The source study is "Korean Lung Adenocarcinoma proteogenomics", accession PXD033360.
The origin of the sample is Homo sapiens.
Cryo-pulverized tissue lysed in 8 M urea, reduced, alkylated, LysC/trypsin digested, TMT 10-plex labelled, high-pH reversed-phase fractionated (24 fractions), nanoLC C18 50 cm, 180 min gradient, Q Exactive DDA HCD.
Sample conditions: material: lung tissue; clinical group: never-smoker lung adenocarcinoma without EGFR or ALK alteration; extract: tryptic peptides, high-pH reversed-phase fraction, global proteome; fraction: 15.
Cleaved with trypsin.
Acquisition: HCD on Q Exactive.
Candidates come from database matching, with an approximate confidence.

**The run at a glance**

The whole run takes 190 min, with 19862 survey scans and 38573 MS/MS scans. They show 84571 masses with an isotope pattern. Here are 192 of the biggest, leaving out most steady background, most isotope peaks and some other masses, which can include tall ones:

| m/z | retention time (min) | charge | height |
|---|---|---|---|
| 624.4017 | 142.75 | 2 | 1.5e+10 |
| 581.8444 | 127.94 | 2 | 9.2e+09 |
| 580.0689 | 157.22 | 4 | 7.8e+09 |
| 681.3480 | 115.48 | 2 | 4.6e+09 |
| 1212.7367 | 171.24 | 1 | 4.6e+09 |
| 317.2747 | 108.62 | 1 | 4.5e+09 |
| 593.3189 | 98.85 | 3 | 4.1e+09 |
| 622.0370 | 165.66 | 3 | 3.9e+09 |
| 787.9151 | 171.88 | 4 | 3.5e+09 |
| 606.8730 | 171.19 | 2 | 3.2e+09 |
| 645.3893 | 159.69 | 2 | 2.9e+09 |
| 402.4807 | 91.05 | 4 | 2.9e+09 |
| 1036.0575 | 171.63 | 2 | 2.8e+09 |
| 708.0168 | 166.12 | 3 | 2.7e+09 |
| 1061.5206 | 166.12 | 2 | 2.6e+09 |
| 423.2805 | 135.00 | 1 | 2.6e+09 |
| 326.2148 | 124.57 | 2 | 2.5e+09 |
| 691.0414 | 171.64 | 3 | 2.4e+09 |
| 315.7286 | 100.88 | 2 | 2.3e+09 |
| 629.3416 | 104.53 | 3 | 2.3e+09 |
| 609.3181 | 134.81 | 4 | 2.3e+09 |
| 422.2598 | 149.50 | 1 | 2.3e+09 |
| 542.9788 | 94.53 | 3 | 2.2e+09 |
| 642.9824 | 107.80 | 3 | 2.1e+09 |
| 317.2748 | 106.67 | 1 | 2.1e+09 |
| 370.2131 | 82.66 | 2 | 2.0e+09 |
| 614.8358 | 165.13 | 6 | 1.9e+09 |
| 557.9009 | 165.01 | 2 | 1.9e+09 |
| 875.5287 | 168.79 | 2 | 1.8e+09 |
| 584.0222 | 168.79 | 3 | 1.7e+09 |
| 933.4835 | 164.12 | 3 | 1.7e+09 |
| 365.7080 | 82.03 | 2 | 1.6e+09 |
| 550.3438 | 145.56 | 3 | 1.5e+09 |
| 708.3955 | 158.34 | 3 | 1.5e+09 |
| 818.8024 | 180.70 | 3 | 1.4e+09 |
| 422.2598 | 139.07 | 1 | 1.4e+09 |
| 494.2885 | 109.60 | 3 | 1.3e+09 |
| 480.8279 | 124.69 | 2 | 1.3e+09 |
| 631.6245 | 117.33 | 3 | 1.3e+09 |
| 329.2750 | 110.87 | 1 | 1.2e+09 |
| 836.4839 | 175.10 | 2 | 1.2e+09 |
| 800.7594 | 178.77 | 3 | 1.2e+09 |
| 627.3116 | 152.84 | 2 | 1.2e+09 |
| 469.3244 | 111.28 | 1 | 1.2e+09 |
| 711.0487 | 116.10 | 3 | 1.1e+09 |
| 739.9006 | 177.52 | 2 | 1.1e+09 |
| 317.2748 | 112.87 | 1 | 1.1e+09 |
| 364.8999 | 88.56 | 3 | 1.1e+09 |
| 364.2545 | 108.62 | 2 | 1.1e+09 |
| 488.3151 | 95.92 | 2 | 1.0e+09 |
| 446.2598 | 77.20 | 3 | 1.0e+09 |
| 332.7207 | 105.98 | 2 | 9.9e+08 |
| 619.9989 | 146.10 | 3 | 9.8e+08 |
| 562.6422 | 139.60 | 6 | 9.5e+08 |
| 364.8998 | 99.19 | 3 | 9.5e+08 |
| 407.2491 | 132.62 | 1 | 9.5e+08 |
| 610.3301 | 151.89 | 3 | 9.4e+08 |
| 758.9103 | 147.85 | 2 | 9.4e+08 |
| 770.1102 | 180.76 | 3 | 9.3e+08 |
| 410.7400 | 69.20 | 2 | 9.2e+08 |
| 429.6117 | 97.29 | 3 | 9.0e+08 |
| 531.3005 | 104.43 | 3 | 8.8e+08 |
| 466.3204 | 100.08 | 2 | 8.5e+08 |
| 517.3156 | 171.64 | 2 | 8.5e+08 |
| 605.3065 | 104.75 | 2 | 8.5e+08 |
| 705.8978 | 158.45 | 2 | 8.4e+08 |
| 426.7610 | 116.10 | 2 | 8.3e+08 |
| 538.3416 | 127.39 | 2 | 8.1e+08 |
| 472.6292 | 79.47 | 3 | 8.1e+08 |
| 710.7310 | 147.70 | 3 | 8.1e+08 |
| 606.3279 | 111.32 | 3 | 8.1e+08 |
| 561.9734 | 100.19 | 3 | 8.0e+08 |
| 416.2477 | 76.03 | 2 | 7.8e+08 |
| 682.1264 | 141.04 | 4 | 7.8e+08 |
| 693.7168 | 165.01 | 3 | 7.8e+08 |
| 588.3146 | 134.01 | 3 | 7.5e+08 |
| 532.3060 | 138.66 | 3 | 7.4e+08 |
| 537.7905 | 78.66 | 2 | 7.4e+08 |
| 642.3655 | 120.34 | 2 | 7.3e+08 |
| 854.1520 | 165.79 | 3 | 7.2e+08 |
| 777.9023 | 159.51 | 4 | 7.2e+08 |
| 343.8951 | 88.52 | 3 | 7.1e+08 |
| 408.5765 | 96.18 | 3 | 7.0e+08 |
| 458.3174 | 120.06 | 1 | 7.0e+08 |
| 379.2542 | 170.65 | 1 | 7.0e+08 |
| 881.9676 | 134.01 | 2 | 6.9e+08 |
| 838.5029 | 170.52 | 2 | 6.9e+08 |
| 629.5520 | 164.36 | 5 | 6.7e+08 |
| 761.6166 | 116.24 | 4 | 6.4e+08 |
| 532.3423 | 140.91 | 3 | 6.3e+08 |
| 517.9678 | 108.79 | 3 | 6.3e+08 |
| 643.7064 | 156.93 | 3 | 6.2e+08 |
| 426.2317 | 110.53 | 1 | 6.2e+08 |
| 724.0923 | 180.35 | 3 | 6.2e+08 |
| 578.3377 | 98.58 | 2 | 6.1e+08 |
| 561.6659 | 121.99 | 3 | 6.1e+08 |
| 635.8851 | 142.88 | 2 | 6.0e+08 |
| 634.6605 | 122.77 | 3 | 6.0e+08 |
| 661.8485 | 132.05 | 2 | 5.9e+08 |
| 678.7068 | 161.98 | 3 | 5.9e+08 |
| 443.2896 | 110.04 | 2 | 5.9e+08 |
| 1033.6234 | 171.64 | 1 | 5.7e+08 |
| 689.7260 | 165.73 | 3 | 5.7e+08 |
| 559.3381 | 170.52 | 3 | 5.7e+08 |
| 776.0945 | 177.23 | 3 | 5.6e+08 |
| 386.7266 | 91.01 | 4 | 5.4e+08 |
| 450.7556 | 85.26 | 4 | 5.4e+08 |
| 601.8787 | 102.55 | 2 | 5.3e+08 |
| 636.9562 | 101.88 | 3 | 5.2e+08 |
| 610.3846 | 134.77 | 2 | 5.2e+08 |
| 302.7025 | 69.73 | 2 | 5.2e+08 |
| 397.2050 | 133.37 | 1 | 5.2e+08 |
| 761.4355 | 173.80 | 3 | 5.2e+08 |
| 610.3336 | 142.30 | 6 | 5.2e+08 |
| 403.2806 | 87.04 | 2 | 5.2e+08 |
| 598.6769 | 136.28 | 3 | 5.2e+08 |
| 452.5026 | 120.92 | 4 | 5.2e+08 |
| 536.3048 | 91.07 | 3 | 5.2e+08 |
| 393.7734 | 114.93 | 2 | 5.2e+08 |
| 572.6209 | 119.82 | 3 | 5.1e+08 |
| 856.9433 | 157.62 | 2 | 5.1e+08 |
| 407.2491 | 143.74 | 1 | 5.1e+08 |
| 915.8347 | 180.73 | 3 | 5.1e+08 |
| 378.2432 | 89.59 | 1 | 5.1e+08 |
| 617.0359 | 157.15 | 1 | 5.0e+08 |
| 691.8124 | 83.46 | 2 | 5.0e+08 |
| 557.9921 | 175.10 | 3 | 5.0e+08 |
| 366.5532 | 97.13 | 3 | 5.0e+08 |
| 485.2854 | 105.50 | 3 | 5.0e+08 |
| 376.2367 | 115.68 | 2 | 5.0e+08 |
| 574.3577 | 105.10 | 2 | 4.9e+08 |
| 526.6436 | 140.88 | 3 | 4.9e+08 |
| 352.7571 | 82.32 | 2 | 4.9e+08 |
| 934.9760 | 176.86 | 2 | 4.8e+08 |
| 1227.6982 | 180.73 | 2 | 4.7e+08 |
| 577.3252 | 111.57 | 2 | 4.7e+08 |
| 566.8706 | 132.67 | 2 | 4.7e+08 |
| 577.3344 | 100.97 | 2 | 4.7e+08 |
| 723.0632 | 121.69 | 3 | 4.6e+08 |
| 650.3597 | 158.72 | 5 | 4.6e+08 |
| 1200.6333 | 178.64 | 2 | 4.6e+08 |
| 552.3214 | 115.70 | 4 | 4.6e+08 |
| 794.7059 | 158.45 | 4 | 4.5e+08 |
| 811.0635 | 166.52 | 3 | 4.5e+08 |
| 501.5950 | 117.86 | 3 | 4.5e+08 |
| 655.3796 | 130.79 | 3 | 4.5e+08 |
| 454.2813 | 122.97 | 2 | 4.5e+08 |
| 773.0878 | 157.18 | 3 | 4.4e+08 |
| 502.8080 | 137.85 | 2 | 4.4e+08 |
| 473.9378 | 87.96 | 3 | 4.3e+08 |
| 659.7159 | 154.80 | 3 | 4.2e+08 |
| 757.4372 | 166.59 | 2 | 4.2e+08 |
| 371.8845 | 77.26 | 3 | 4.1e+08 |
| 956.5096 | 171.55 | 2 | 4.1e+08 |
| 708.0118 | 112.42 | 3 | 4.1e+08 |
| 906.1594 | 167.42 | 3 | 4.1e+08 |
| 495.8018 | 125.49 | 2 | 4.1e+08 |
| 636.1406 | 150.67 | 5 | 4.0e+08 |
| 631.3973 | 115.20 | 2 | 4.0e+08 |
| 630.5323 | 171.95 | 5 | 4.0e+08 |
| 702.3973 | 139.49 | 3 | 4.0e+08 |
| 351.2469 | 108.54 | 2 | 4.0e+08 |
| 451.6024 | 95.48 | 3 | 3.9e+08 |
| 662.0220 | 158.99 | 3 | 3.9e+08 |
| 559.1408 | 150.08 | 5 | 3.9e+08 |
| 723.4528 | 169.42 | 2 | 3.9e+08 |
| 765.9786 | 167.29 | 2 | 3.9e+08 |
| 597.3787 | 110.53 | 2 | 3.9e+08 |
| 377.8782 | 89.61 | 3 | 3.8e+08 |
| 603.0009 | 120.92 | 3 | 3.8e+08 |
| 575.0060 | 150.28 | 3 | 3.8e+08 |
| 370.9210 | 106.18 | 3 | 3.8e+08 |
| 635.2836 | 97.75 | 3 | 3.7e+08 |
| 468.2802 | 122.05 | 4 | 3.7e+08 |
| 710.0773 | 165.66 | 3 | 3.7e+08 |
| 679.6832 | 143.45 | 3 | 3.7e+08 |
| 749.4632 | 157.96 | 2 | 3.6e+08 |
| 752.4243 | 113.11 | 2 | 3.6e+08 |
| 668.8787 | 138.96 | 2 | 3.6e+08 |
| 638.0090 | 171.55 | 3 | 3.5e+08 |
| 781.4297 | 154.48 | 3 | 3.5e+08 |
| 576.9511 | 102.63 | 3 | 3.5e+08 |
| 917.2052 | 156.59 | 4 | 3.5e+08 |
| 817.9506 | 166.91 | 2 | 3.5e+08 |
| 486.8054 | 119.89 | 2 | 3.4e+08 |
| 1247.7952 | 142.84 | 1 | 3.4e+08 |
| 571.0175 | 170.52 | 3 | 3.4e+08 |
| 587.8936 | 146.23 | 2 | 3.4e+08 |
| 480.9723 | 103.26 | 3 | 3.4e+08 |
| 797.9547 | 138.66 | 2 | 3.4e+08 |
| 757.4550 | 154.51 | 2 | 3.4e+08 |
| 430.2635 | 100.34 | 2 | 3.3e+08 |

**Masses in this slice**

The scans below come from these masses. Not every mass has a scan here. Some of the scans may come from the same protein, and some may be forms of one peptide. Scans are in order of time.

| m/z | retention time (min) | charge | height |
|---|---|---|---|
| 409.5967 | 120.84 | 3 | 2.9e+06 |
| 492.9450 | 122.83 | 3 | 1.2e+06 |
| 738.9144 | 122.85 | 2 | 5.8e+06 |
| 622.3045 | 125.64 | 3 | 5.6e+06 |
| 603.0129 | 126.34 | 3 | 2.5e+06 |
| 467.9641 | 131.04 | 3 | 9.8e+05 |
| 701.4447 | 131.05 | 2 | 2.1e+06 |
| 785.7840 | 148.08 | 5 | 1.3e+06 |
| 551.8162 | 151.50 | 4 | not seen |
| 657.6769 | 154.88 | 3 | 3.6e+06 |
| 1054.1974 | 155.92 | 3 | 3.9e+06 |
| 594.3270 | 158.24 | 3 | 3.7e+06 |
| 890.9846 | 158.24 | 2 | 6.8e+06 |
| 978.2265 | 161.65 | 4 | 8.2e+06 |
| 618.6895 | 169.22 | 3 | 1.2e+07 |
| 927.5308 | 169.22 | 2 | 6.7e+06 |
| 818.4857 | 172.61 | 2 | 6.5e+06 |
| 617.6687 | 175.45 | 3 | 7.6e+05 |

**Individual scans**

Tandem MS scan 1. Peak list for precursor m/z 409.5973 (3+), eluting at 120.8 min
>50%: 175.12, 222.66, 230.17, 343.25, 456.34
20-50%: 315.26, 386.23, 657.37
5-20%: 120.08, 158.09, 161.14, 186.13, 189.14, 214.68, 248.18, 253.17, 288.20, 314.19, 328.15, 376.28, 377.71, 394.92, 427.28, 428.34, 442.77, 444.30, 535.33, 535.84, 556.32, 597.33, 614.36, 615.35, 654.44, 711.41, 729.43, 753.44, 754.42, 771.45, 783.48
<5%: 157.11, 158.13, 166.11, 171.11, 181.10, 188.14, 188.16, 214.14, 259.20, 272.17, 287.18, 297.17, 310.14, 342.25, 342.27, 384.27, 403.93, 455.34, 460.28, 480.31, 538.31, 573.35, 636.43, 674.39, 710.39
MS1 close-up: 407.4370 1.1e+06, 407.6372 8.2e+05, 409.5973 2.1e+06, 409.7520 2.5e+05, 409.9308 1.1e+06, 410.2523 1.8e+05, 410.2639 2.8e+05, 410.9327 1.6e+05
Fragment ions: 157.11 = y1-H2O; 158.09 = y1-NH3; 166.11 = y2++; 175.12 = y1; 214.14 = y3-NH3++; 222.66 = y3++; 230.17 = cleaved tag; 287.18 = y4++; 310.14 = internal-PTE-H2O; 314.19 = y2-NH3; 315.26 = a1; 328.15 = internal-PTE; 343.25 = b1; 377.71 = y6-NH3++; 386.23 = y6++; 427.28 = y3-NH3; 428.34 = a2; 442.77 = y7++; 444.30 = y3; 456.34 = b2; 556.32 = y4-NH3; 573.35 = y4; 597.33 = internal-PTELR; 636.43 = b4-H2O; 654.44 = b4; 657.37 = y5-NH3; 674.39 = y5; 753.44 = y6-H2O; 754.42 = y6-NH3; 771.45 = y6; 783.48 = b5
Peptide call: (+229.16)-LIPTELRR - firm, 99%
Source protein: U3 small nucleolar ribonucleoprotein protein IMP4 (IMP4, Q96G21)

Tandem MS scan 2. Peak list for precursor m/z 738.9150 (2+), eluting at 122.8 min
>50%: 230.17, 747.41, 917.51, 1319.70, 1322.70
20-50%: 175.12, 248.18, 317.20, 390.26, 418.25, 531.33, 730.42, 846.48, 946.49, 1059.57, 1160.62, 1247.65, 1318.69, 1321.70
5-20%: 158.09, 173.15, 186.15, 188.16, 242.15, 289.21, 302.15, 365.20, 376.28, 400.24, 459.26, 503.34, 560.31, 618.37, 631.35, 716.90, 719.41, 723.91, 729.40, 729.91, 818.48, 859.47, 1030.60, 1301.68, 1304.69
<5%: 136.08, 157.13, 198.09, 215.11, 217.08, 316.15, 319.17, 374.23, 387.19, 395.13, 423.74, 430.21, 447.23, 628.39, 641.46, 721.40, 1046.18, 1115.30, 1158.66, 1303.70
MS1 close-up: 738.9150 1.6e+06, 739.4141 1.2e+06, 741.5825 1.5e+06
Fragment ions: 158.09 = y1-NH3; 175.12 = y1; 215.11 = y2-NH3; 217.08 = internal-SE; 230.17 = cleaved tag; 242.15 = internal-LQ; 289.21 = a1; 302.15 = y3-NH3; 316.15 = internal-SEV; 317.20 = b1; 319.17 = y3; 387.19 = internal-SEVA; 390.26 = a2; 400.24 = b2-H2O; 418.25 = b2; 430.21 = y4-NH3; 447.23 = y4; 503.34 = a3; 531.33 = b3; 560.31 = y5; 618.37 = b4; 631.35 = y6; 719.41 = a5; 729.40 = b5-H2O; 729.91 = prec-H2O++; 730.42 = y7; 747.41 = b5; 818.48 = a6; 846.48 = b6; 859.47 = y8; 917.51 = b7; 946.49 = y9; 1030.60 = b8; 1059.57 = y10; 1158.66 = b9; 1160.62 = y11
Peptide call: (+229.16)-STISEVALQSGR - firm, 99%
Source protein: Heme A synthase COX15 (COX15, Q7KZN9)

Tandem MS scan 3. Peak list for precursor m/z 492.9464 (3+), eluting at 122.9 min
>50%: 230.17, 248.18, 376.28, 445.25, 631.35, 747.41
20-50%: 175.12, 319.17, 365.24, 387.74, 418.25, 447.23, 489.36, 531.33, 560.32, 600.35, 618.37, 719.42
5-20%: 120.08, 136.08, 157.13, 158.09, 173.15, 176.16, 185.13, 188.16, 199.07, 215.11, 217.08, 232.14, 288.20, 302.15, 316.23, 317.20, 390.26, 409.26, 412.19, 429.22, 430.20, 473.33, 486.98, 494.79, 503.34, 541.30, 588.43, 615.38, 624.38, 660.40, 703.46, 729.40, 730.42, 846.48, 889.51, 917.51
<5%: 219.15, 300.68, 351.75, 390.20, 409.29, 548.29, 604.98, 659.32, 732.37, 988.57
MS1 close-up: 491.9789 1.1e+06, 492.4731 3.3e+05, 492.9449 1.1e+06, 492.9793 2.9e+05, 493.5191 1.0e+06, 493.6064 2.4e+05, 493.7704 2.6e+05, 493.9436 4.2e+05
Same neutral mass as scan 2, at another charge and at about the same time. Recurring here: that scan's b6, b7, y1, y3, y4, y5, y6 and y7.
Fragment ions: 157.13 = internal-AL-CO; 158.09 = y1-NH3; 175.12 = y1; 185.13 = internal-AL; 199.07 = internal-SE-H2O; 215.11 = y2-NH3; 217.08 = internal-SE; 230.17 = cleaved tag; 232.14 = y2; 302.15 = y3-NH3; 317.20 = b1; 319.17 = y3; 390.26 = a2; 418.25 = b2; 429.22 = y4-H2O; 430.20 = y4-NH3; 447.23 = y4; 503.34 = a3; 531.33 = b3; 560.32 = y5; 600.35 = b4-H2O; 618.37 = b4; 631.35 = y6; 719.42 = a5; 729.40 = b5-H2O; 730.42 = y7; 747.41 = b5; 846.48 = b6; 917.51 = b7
Peptide call: (+229.16)-STISEVALQSGR - firm, 99%
Source protein: Heme A synthase COX15 (COX15, Q7KZN9)

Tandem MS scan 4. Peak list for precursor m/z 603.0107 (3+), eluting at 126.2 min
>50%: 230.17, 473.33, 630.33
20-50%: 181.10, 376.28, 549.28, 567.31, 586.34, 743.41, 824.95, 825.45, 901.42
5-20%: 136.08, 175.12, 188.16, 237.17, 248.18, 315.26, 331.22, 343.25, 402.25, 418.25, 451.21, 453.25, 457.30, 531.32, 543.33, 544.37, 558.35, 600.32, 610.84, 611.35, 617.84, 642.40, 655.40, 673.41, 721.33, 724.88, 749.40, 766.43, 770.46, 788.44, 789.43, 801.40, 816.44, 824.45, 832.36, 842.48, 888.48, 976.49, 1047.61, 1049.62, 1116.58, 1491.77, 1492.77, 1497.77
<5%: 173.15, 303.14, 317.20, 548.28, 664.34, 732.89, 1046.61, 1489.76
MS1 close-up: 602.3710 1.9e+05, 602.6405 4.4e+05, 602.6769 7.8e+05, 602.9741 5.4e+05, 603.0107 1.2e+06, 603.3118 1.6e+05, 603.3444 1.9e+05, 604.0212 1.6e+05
Fragment ions: 136.08 = Imm-Y; 230.17 = cleaved tag; 237.17 = y2++; 315.26 = a1; 343.25 = b1; 376.28 = y1; 453.25 = b5++; 457.30 = b2; 473.33 = y2; 544.37 = y3; 548.28 = internal-YRLD; 558.35 = a3; 567.31 = b7++; 586.34 = b3; 610.84 = y8++; 611.35 = y8++ isotope; 655.40 = y4-H2O; 673.41 = y4; 749.40 = b4; 788.44 = y5; 888.48 = b5-NH3; 1116.58 = b7-NH3
Peptide call: (+229.16)-LNEYRLDEAPK(+229.16) at M+1 - firm, 99%
Source protein: Ubiquitin-like modifier-activating enzyme ATG7 (ATG7, O95352)

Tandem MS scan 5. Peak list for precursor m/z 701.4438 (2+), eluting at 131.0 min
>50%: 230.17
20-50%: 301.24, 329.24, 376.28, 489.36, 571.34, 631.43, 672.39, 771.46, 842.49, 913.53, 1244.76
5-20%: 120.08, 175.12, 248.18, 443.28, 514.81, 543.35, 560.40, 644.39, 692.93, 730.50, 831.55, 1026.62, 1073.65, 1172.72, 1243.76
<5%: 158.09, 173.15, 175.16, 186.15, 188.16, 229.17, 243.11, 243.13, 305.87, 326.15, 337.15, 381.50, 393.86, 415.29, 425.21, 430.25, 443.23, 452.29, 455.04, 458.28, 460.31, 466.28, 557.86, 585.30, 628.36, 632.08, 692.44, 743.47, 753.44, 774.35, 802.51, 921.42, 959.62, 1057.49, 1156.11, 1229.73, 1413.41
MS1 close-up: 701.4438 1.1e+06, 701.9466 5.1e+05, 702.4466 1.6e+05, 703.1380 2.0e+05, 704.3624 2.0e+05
Fragment ions: 230.17 = cleaved tag; 243.11 = internal-NQ; 301.24 = a1; 329.24 = b1; 376.28 = y1; 415.29 = a2; 443.28 = b2; 489.36 = y2; 543.35 = a3; 560.40 = y3; 571.34 = b3; 631.43 = y4; 644.39 = a4; 672.39 = b4; 692.44 = prec-H2O++; 692.93 = prec-NH3++; 730.50 = y5; 743.47 = a5; 753.44 = b5-H2O; 771.46 = b5; 831.55 = y6; 842.49 = b6; 913.53 = b7; 959.62 = y7; 1026.62 = b8; 1073.65 = y8
Peptide call: (+229.16)-VNQTVAALK(+229.16) - firm, 99%
Source protein: Ribonuclease H2 subunit B (RNASEH2B, Q5TBB1)

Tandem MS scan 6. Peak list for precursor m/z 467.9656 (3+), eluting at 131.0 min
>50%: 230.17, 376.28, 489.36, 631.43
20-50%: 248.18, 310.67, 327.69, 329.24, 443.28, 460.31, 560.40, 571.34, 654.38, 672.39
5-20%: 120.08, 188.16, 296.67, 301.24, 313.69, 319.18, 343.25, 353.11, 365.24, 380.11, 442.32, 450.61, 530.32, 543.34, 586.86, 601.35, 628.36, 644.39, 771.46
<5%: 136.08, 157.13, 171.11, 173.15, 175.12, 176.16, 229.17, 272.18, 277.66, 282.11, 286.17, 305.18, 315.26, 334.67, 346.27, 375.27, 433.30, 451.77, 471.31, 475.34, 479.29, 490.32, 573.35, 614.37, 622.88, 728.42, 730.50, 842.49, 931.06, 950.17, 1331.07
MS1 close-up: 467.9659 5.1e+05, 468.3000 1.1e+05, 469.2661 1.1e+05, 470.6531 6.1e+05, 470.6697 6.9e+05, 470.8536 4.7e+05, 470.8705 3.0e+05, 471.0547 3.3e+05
The same neutral mass as scan 5, in a different charge state and at about the same time. Shared peaks include that scan's b4, b5, b6, y1, y2, y3, y4 and y5.
Fragment ions: 171.11 = internal-VA; 230.17 = cleaved tag; 301.24 = a1; 329.24 = b1; 376.28 = y1; 443.28 = b2; 489.36 = y2; 543.34 = a3; 560.40 = y3; 571.34 = b3; 631.43 = y4; 644.39 = a4; 654.38 = b4-H2O; 672.39 = b4; 730.50 = y5; 771.46 = b5; 842.49 = b6
Peptide call: (+229.16)-VNQTVAALK(+229.16) - firm, 99%
Source protein: Ribonuclease H2 subunit B (RNASEH2B, Q5TBB1)

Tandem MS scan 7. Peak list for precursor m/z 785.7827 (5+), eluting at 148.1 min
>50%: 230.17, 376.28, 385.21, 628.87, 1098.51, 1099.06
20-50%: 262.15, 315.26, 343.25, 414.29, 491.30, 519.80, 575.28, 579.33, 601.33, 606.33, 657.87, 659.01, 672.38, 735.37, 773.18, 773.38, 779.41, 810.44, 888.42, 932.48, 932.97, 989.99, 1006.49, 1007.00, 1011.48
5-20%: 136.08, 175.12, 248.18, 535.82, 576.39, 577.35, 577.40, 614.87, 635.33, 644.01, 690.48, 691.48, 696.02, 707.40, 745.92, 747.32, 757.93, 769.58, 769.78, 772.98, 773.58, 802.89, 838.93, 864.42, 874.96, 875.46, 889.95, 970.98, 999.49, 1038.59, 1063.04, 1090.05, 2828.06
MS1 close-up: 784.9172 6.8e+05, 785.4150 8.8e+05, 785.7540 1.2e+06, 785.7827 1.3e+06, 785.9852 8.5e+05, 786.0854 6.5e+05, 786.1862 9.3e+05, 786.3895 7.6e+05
Fragment ions: 136.08 = Imm-Y; 175.12 = y1; 230.17 = cleaved tag; 262.15 = y2; 385.21 = b5++; 519.80 = b8++; 575.28 = y5; 601.33 = b9++; 657.87 = b10++; 707.40 = b11++; 747.32 = y7; 757.93 = b12++; 772.98 = prec-CH4SO^5; 773.18 = prec-CH4SO^5 isotope; 773.38 = prec-CH4SO^5 2nd isotope; 773.58 = prec-CH4SO^5 3rd isotope; 802.89 = y15++; 888.42 = y18++; 1038.59 = b8
Peptide call: (+229.16)-RPNGDIVGYLVTC(+57.02)EM(+15.99)AQGGGPATAFRVDGDSPESR - good, 90%
Source protein: Integrin beta-4 (ITGB4, P16144)

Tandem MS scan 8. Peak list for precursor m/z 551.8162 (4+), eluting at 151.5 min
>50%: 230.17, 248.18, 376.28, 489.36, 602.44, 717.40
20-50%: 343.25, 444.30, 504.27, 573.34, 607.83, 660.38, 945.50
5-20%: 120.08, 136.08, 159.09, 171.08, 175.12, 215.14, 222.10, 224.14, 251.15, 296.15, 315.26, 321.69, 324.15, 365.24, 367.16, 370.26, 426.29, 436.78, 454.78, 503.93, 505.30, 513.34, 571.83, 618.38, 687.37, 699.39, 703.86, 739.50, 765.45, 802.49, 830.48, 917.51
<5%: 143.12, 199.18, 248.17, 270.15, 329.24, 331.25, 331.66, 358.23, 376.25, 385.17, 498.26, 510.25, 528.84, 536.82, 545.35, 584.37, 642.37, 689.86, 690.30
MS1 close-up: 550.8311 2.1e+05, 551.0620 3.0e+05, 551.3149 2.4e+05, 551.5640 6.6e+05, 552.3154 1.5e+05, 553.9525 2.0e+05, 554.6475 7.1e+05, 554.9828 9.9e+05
Fragment ions: 159.09 = Imm-W; 230.17 = cleaved tag; 251.15 = internal-HL; 296.15 = internal-WH-CO; 315.26 = a1; 324.15 = internal-WH; 343.25 = b1; 370.26 = y4++; 376.28 = y1; 426.29 = b2-H2O; 444.30 = b2; 454.78 = y5-NH3++; 489.36 = y2; 545.35 = a3; 573.34 = b3; 602.44 = y3; 642.37 = b4-H2O; 660.38 = b4; 687.37 = y9++; 699.39 = b5-H2O; 717.40 = b5; 739.50 = y4; 802.49 = a6; 830.48 = b6; 917.51 = b7
Peptide call: (+229.16)-LTESGLSM(+15.99)VDWHLIK(+229.16) at M+1 - good, 85%; (+229.16)-LTESGLSMVDW(+15.99)HLIK(+229.16) at M+1 - speculative, 5%
The doubt is over which residue is modified.
Source protein: Heme A synthase COX15 (COX15, Q7KZN9)

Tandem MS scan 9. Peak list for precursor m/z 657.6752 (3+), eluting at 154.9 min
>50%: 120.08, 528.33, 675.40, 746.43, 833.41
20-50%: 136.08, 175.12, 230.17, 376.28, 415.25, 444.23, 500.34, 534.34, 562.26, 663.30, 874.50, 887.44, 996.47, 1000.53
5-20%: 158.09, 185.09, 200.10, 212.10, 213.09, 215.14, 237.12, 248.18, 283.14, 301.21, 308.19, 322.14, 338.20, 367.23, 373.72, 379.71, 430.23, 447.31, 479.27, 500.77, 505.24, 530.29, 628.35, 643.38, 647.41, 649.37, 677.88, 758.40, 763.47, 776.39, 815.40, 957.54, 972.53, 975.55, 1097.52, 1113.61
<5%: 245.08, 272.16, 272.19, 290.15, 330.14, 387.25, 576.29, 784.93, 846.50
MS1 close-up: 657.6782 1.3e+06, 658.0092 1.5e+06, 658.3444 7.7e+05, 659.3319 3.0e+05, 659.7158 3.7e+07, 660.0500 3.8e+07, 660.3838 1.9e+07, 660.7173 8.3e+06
Fragment ions: 120.08 = Imm-F; 136.08 = Imm-Y; 158.09 = y1-NH3; 175.12 = y1; 200.10 = internal-AQ; 215.14 = internal-LT; 230.17 = cleaved tag; 272.16 = internal-GLT; 290.15 = y2; 301.21 = b1; 322.14 = internal-TYG; 387.25 = a2; 415.25 = b2; 500.34 = a3; 505.24 = y4; 528.33 = b3; 562.26 = y5; 647.41 = a4; 663.30 = y6; 675.40 = b4; 776.39 = y7; 815.40 = y8-H2O; 833.41 = y8; 846.50 = a6; 874.50 = b6; 957.54 = b7-H2O; 975.55 = b7; 996.47 = y9; 1097.52 = y10
Peptide call: (+229.16)-ANLFAQTYGLTGSQDR - firm, 99%
Source protein: Ubiquitin-like modifier-activating enzyme 1 (UBA1, P22314)

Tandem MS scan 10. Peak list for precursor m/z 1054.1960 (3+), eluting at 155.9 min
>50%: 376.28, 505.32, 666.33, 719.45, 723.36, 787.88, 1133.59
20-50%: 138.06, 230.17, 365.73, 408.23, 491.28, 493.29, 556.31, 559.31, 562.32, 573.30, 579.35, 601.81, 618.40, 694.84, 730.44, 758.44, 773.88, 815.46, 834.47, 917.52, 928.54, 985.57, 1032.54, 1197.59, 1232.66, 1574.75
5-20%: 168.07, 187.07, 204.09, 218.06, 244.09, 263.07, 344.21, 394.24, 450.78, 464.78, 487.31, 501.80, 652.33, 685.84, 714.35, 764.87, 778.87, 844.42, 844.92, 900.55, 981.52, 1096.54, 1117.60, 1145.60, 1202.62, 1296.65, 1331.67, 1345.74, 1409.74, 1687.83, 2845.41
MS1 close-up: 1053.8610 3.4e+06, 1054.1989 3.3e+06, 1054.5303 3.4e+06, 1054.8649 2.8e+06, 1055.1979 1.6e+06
Fragment ions: 230.17 = cleaved tag; 244.09 = internal-GEG; 344.21 = b1; 376.28 = y1; 487.31 = y2-H2O; 491.28 = b2; 505.32 = y2; 562.32 = b3; 618.40 = y3; 719.45 = y4; 758.44 = b5-CH4SO; 815.46 = b6-CH4SO; 834.47 = y5; 917.52 = y6-CH4SO; 928.54 = b7-CH4SO; 981.52 = y6; 985.57 = b8-CH4SO; 1032.54 = b8-NH3; 1096.54 = y7; 1133.59 = y8-CH4SO; 1145.60 = b9-CH4SO; 1197.59 = y8; 1202.62 = b10-CH4SO; 1232.66 = y9-CH4SO; 1296.65 = y9; 1331.67 = b11-CH4SO; 1345.74 = y10-CH4SO; 1409.74 = y10; 1574.75 = b14-CH4SO; 1687.83 = b15-CH4SO
Peptide call: (+229.16)-NFAM(+15.99)IGLGC(+57.02)GEGGEIIVTDM(+15.99)DTIEK(+229.16) - firm, 99%
Source protein: Ubiquitin-like modifier-activating enzyme 1 (UBA1, P22314)

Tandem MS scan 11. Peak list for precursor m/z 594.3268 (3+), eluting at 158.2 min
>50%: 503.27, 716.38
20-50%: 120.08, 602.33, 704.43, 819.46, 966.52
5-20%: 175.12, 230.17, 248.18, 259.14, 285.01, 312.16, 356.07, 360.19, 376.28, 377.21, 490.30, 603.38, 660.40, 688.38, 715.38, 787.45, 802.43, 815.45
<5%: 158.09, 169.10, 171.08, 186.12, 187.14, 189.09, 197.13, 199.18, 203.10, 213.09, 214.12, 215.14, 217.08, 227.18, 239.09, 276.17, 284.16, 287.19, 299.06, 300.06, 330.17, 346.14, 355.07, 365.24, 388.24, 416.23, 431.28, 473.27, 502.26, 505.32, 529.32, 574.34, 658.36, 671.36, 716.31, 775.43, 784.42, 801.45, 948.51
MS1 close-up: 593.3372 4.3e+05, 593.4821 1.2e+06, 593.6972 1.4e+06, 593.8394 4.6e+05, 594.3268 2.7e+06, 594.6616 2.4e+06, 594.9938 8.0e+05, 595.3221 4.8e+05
Fragment ions: 120.08 = Imm-F; 158.09 = y1-NH3; 175.12 = y1; 186.12 = internal-VN-CO; 187.14 = internal-TI-CO; 189.09 = internal-TD-CO; 197.13 = internal-TI-H2O; 199.18 = internal-IL-CO; 203.10 = internal-TT; 214.12 = internal-VN; 215.14 = internal-TI; 217.08 = internal-TD; 227.18 = internal-IL; 230.17 = cleaved tag; 259.14 = y2-NH3; 276.17 = y2; 287.19 = b1; 312.16 = internal-N(+0.98)TI-H2O; 330.17 = internal-N(+0.98)TI; 360.19 = y3-NH3; 377.21 = y3; 388.24 = b2; 473.27 = y4-NH3; 490.30 = y4; 503.27 = b3; 574.34 = a4; 602.33 = b4; 603.38 = y5; 688.38 = a5; 704.43 = y6; 716.38 = b5; 787.45 = a6; 801.45 = y7-H2O; 802.43 = y7-NH3; 815.45 = b6; 819.46 = y7; 948.51 = y8-H2O; 966.52 = y8
Peptide call: (+229.16)-GTDVNVFN(+0.98)TILTTR - firm, 99%
Source protein: Annexin A1 (ANXA1, P04083)

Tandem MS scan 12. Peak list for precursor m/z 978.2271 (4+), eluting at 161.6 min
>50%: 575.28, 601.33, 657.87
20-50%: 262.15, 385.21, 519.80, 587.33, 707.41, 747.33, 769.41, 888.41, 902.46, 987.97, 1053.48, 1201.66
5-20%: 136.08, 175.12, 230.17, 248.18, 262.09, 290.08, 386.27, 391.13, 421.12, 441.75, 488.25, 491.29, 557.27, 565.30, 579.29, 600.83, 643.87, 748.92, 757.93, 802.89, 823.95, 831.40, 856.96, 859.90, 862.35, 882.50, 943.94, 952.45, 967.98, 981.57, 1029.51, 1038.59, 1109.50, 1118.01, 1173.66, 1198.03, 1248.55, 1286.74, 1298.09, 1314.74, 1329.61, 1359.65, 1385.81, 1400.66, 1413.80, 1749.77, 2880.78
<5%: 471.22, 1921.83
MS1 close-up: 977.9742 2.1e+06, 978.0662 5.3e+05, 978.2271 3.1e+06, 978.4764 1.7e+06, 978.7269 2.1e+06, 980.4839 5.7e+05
Fragment ions: 136.08 = Imm-Y; 175.12 = y1; 230.17 = cleaved tag; 262.09 = internal-TC(+57.02); 262.15 = y2; 290.08 = internal-C(+57.02)E; 385.21 = b5++; 386.27 = b1; 391.13 = internal-TC(+57.02)E; 421.12 = internal-C(+57.02)EM; 441.75 = b6++; 471.22 = y4-NH3; 488.25 = y4; 491.29 = b7++; 519.80 = b8++; 557.27 = y5-H2O; 575.28 = y5; 601.33 = b9++; 657.87 = b10++; 707.41 = b11++; 747.33 = y7; 748.92 = b12-H2O++; 757.93 = b12++; 769.41 = b5; 802.89 = y15++; 831.40 = y16++; 859.90 = y17++; 862.35 = y8; 882.50 = b6; 888.41 = y18++; 902.46 = b14++; 943.94 = y19-NH3++; 952.45 = y19++; 967.98 = b15++; 981.57 = b7; 987.97 = y20++; 1038.59 = b8; 1053.48 = y21++; 1109.50 = y22-NH3++; 1118.01 = y22++; 1198.03 = y23++; 1248.55 = y24++; 1286.74 = a10; 1298.09 = y25++; 1314.74 = b10; 1385.81 = a11; 1413.80 = b11
Peptide call: (+229.16)-RPNGDIVGYLVTC(+57.02)EMAQGGGPATAFRVDGDSPESR at M+1 - firm, 99%
Source protein: Integrin beta-4 (ITGB4, P16144)

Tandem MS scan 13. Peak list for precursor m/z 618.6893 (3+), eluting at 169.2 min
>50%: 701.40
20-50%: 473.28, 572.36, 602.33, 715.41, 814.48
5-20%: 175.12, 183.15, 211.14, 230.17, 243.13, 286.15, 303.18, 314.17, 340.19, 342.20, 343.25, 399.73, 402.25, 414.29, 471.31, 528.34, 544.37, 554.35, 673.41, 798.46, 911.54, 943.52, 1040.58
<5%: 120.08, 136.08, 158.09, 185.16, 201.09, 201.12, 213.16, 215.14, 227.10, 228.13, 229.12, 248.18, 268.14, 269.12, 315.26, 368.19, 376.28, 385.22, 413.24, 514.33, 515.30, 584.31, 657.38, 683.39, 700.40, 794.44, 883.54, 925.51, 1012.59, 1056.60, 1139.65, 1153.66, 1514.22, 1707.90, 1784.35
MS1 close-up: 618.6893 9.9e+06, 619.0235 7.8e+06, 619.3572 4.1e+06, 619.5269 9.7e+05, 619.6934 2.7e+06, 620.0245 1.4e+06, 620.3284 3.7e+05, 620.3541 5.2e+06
Fragment ions: 158.09 = y1-NH3; 175.12 = y1; 183.15 = internal-PL-CO; 185.16 = internal-VL-CO; 201.09 = internal-EA; 201.12 = internal-EV-CO; 211.14 = internal-PL; 213.16 = internal-VL; 215.14 = internal-LE-CO; 227.10 = internal-Q(+0.98)P; 228.13 = internal-VQ; 229.12 = internal-EV; 230.17 = cleaved tag; 243.13 = internal-LE; 286.15 = y2-NH3; 303.18 = y2; 314.17 = internal-LEA; 315.26 = a1; 340.19 = internal-Q(+0.98)PL; 342.20 = internal-LEV; 343.25 = b1; 385.22 = y3-NH3; 402.25 = y3; 413.24 = internal-VLEA; 414.29 = b2; 471.31 = b3; 473.28 = y4; 544.37 = a4; 554.35 = b4-H2O; 572.36 = b4; 584.31 = y5-H2O; 602.33 = y5; 673.41 = a5; 683.39 = b5-H2O; 701.40 = b5; 715.41 = y6; 798.46 = b6; 814.48 = y7; 883.54 = a7; 911.54 = b7; 925.51 = y8-H2O; 943.52 = y8; 1012.59 = a8; 1040.58 = b8; 1056.60 = y9; 1139.65 = b9; 1153.66 = y10
Peptide call: (+229.16)-LAGTQ(+0.98)PLEVLEAVQR - firm, 99%
Source protein: Ubiquitin-like modifier-activating enzyme 1 (UBA1, P22314)

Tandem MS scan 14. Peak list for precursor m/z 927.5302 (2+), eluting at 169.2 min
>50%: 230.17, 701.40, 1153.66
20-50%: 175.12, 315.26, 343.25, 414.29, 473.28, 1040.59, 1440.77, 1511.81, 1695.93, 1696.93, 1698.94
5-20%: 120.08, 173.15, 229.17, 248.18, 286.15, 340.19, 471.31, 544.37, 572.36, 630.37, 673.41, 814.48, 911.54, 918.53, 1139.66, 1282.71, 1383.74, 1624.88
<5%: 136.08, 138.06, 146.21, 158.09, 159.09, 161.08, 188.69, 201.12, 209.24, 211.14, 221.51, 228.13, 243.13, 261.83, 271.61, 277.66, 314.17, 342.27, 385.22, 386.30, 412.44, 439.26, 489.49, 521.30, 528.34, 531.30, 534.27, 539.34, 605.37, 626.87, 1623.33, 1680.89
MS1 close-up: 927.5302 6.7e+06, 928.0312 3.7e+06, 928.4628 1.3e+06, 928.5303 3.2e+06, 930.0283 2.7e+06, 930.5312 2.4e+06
Same neutral mass as scan 13, at another charge and at about the same time. Shared peaks include scan 13's b5, b7, b8, b9, y1, y4, y7 and y10.
Fragment ions: 158.09 = y1-NH3; 175.12 = y1; 211.14 = internal-PL; 228.13 = internal-VQ; 230.17 = cleaved tag; 243.13 = internal-LE; 286.15 = y2-NH3; 314.17 = internal-LEA; 315.26 = a1; 340.19 = internal-Q(+0.98)PL; 343.25 = b1; 385.22 = y3-NH3; 386.30 = a2; 414.29 = b2; 439.26 = internal-PLEV; 471.31 = b3; 473.28 = y4; 544.37 = a4; 572.36 = b4; 673.41 = a5; 701.40 = b5; 814.48 = y7; 911.54 = b7; 918.53 = prec-H2O++; 1040.59 = b8; 1139.66 = b9; 1153.66 = y10; 1282.71 = y11; 1383.74 = y12; 1440.77 = y13; 1511.81 = y14
Peptide call: (+229.16)-LAGTQ(+0.98)PLEVLEAVQR - firm, 99%
Source protein: Ubiquitin-like modifier-activating enzyme 1 (UBA1, P22314)

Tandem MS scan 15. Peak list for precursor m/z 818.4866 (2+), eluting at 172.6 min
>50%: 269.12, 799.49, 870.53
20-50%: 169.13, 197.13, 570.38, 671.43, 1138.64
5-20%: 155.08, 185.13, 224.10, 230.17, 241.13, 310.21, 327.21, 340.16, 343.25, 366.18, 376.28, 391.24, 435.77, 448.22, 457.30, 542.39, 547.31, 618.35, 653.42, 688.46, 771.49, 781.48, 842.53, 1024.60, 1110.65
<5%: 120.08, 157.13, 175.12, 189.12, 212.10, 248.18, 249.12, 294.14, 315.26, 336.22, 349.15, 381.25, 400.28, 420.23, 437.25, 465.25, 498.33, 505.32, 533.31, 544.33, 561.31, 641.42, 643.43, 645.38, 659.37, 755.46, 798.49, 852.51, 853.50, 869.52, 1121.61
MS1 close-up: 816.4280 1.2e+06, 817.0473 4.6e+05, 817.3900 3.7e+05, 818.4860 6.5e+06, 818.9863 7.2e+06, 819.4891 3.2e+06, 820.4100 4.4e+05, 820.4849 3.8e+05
Fragment ions: 155.08 = internal-PG; 157.13 = internal-LA-CO; 169.13 = internal-PV-CO; 185.13 = internal-LA; 189.12 = y2; 197.13 = internal-PV; 212.10 = internal-NP; 230.17 = cleaved tag; 269.12 = internal-PGN; 310.21 = internal-PVL; 315.26 = a1; 340.16 = internal-APGN; 343.25 = b1; 366.18 = internal-PGNP; 381.25 = internal-PVLA; 400.28 = b2; 457.30 = b3; 465.25 = internal-PGNPV; 498.33 = y5; 542.39 = a4; 570.38 = b4; 643.43 = a5; 653.42 = b5-H2O; 671.43 = b5; 771.49 = a6; 781.48 = b6-H2O; 799.49 = b6; 842.53 = a7; 852.51 = b7-H2O; 853.50 = b7-NH3; 870.53 = b7; 1024.60 = b9; 1110.65 = a10; 1121.61 = b10-NH3; 1138.64 = b10
Peptide call: (+229.16)-LGGLTQAPGNPVLAV - firm, 99%
Source protein: Splicing factor U2AF 65 kDa subunit (U2AF2, P26368)

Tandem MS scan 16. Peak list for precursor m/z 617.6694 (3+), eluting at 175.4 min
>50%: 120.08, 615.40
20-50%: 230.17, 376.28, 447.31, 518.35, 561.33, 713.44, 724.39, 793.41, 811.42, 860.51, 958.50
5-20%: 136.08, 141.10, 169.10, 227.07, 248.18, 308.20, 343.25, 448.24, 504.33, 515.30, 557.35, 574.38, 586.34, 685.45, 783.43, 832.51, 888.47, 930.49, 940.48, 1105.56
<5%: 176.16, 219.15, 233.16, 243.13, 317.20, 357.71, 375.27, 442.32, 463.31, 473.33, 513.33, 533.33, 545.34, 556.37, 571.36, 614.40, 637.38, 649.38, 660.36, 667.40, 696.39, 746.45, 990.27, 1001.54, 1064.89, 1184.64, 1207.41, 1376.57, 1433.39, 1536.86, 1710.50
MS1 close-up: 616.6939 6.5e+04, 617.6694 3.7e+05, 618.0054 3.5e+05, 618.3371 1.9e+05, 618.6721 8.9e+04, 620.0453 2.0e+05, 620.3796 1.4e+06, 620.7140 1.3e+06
Fragment ions: 120.08 = Imm-F; 136.08 = Imm-Y; 141.10 = internal-PA-CO; 169.10 = internal-PA; 230.17 = cleaved tag; 308.20 = y4++; 317.20 = b1; 376.28 = y1; 447.31 = y2; 448.24 = b2; 518.35 = y3; 533.33 = a3; 561.33 = b3; 615.40 = y4; 696.39 = a4; 724.39 = b4; 746.45 = y5; 783.43 = a5; 793.41 = b5-H2O; 811.42 = b5; 930.49 = a6; 940.48 = b6-H2O; 958.50 = b6; 1105.56 = b7
Peptide call: (+229.16)-SMLYSFFMPAAK(+229.16) - firm, 99%
Source protein: Ubiquitin-like modifier-activating enzyme 1 (UBA1, P22314)

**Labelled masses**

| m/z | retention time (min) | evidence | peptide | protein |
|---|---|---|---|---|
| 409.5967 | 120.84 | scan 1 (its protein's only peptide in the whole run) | (+229.16)-LIPTELRR | IMP4 (rests on one peptide) |
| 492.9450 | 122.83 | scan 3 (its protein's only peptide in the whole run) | (+229.16)-STISEVALQSGR | COX15 (rests on one peptide) |
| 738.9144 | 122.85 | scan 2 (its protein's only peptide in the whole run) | (+229.16)-STISEVALQSGR | COX15 (rests on one peptide) |
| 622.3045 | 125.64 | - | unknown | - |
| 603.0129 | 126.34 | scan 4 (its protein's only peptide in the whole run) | (+229.16)-LNEYRLDEAPK(+229.16) at M+1 | ATG7 (rests on one peptide) |
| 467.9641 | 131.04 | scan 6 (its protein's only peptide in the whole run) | (+229.16)-VNQTVAALK(+229.16) | RNASEH2B (rests on one peptide) |
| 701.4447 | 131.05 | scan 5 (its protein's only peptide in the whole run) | (+229.16)-VNQTVAALK(+229.16) | RNASEH2B (rests on one peptide) |
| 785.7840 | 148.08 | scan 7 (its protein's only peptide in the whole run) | (+229.16)-RPNGDIVGYLVTC(+57.02)EM(+15.99)AQGGGPATAFRVDGDSPESR | ITGB4 (rests on one peptide) |
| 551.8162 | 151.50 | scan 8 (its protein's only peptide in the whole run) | (+229.16)-LTESGLSM(+15.99)VDWHLIK(+229.16) at M+1 (site uncertain) | COX15 (rests on one peptide) |
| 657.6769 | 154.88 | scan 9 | (+229.16)-ANLFAQTYGLTGSQDR | UBA1 |
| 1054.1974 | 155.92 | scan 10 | (+229.16)-NFAM(+15.99)IGLGC(+57.02)GEGGEIIVTDM(+15.99)DTIEK(+229.16) | UBA1 |
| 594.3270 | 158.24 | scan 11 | (+229.16)-GTDVNVFN(+0.98)TILTTR | ANXA1 |
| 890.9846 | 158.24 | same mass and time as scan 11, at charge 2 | (+229.16)-GTDVNVFN(+0.98)TILTTR | ANXA1 |
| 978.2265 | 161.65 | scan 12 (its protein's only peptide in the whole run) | (+229.16)-RPNGDIVGYLVTC(+57.02)EMAQGGGPATAFRVDGDSPESR at M+1 | ITGB4 (rests on one peptide) |
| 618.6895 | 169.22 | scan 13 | (+229.16)-LAGTQ(+0.98)PLEVLEAVQR | UBA1 |
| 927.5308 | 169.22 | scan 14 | (+229.16)-LAGTQ(+0.98)PLEVLEAVQR | UBA1 |
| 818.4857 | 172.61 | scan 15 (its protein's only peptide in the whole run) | (+229.16)-LGGLTQAPGNPVLAV | U2AF2 (rests on one peptide) |
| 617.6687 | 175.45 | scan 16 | (+229.16)-SMLYSFFMPAAK(+229.16) | UBA1 |

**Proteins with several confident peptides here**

- Scans 2, 3 and 8: 2 peptides of Heme A synthase COX15 (COX15, Q7KZN9). These scans cover residues 44-55 and 92-106 of its 410 residues.
- Scans 9, 10, 13, 14 and 16: 4 peptides of Ubiquitin-like modifier-activating enzyme 1 (UBA1, P22314). These scans cover residues 486-510, 679-693, 769-784 and 995-1006 of its 1058 residues.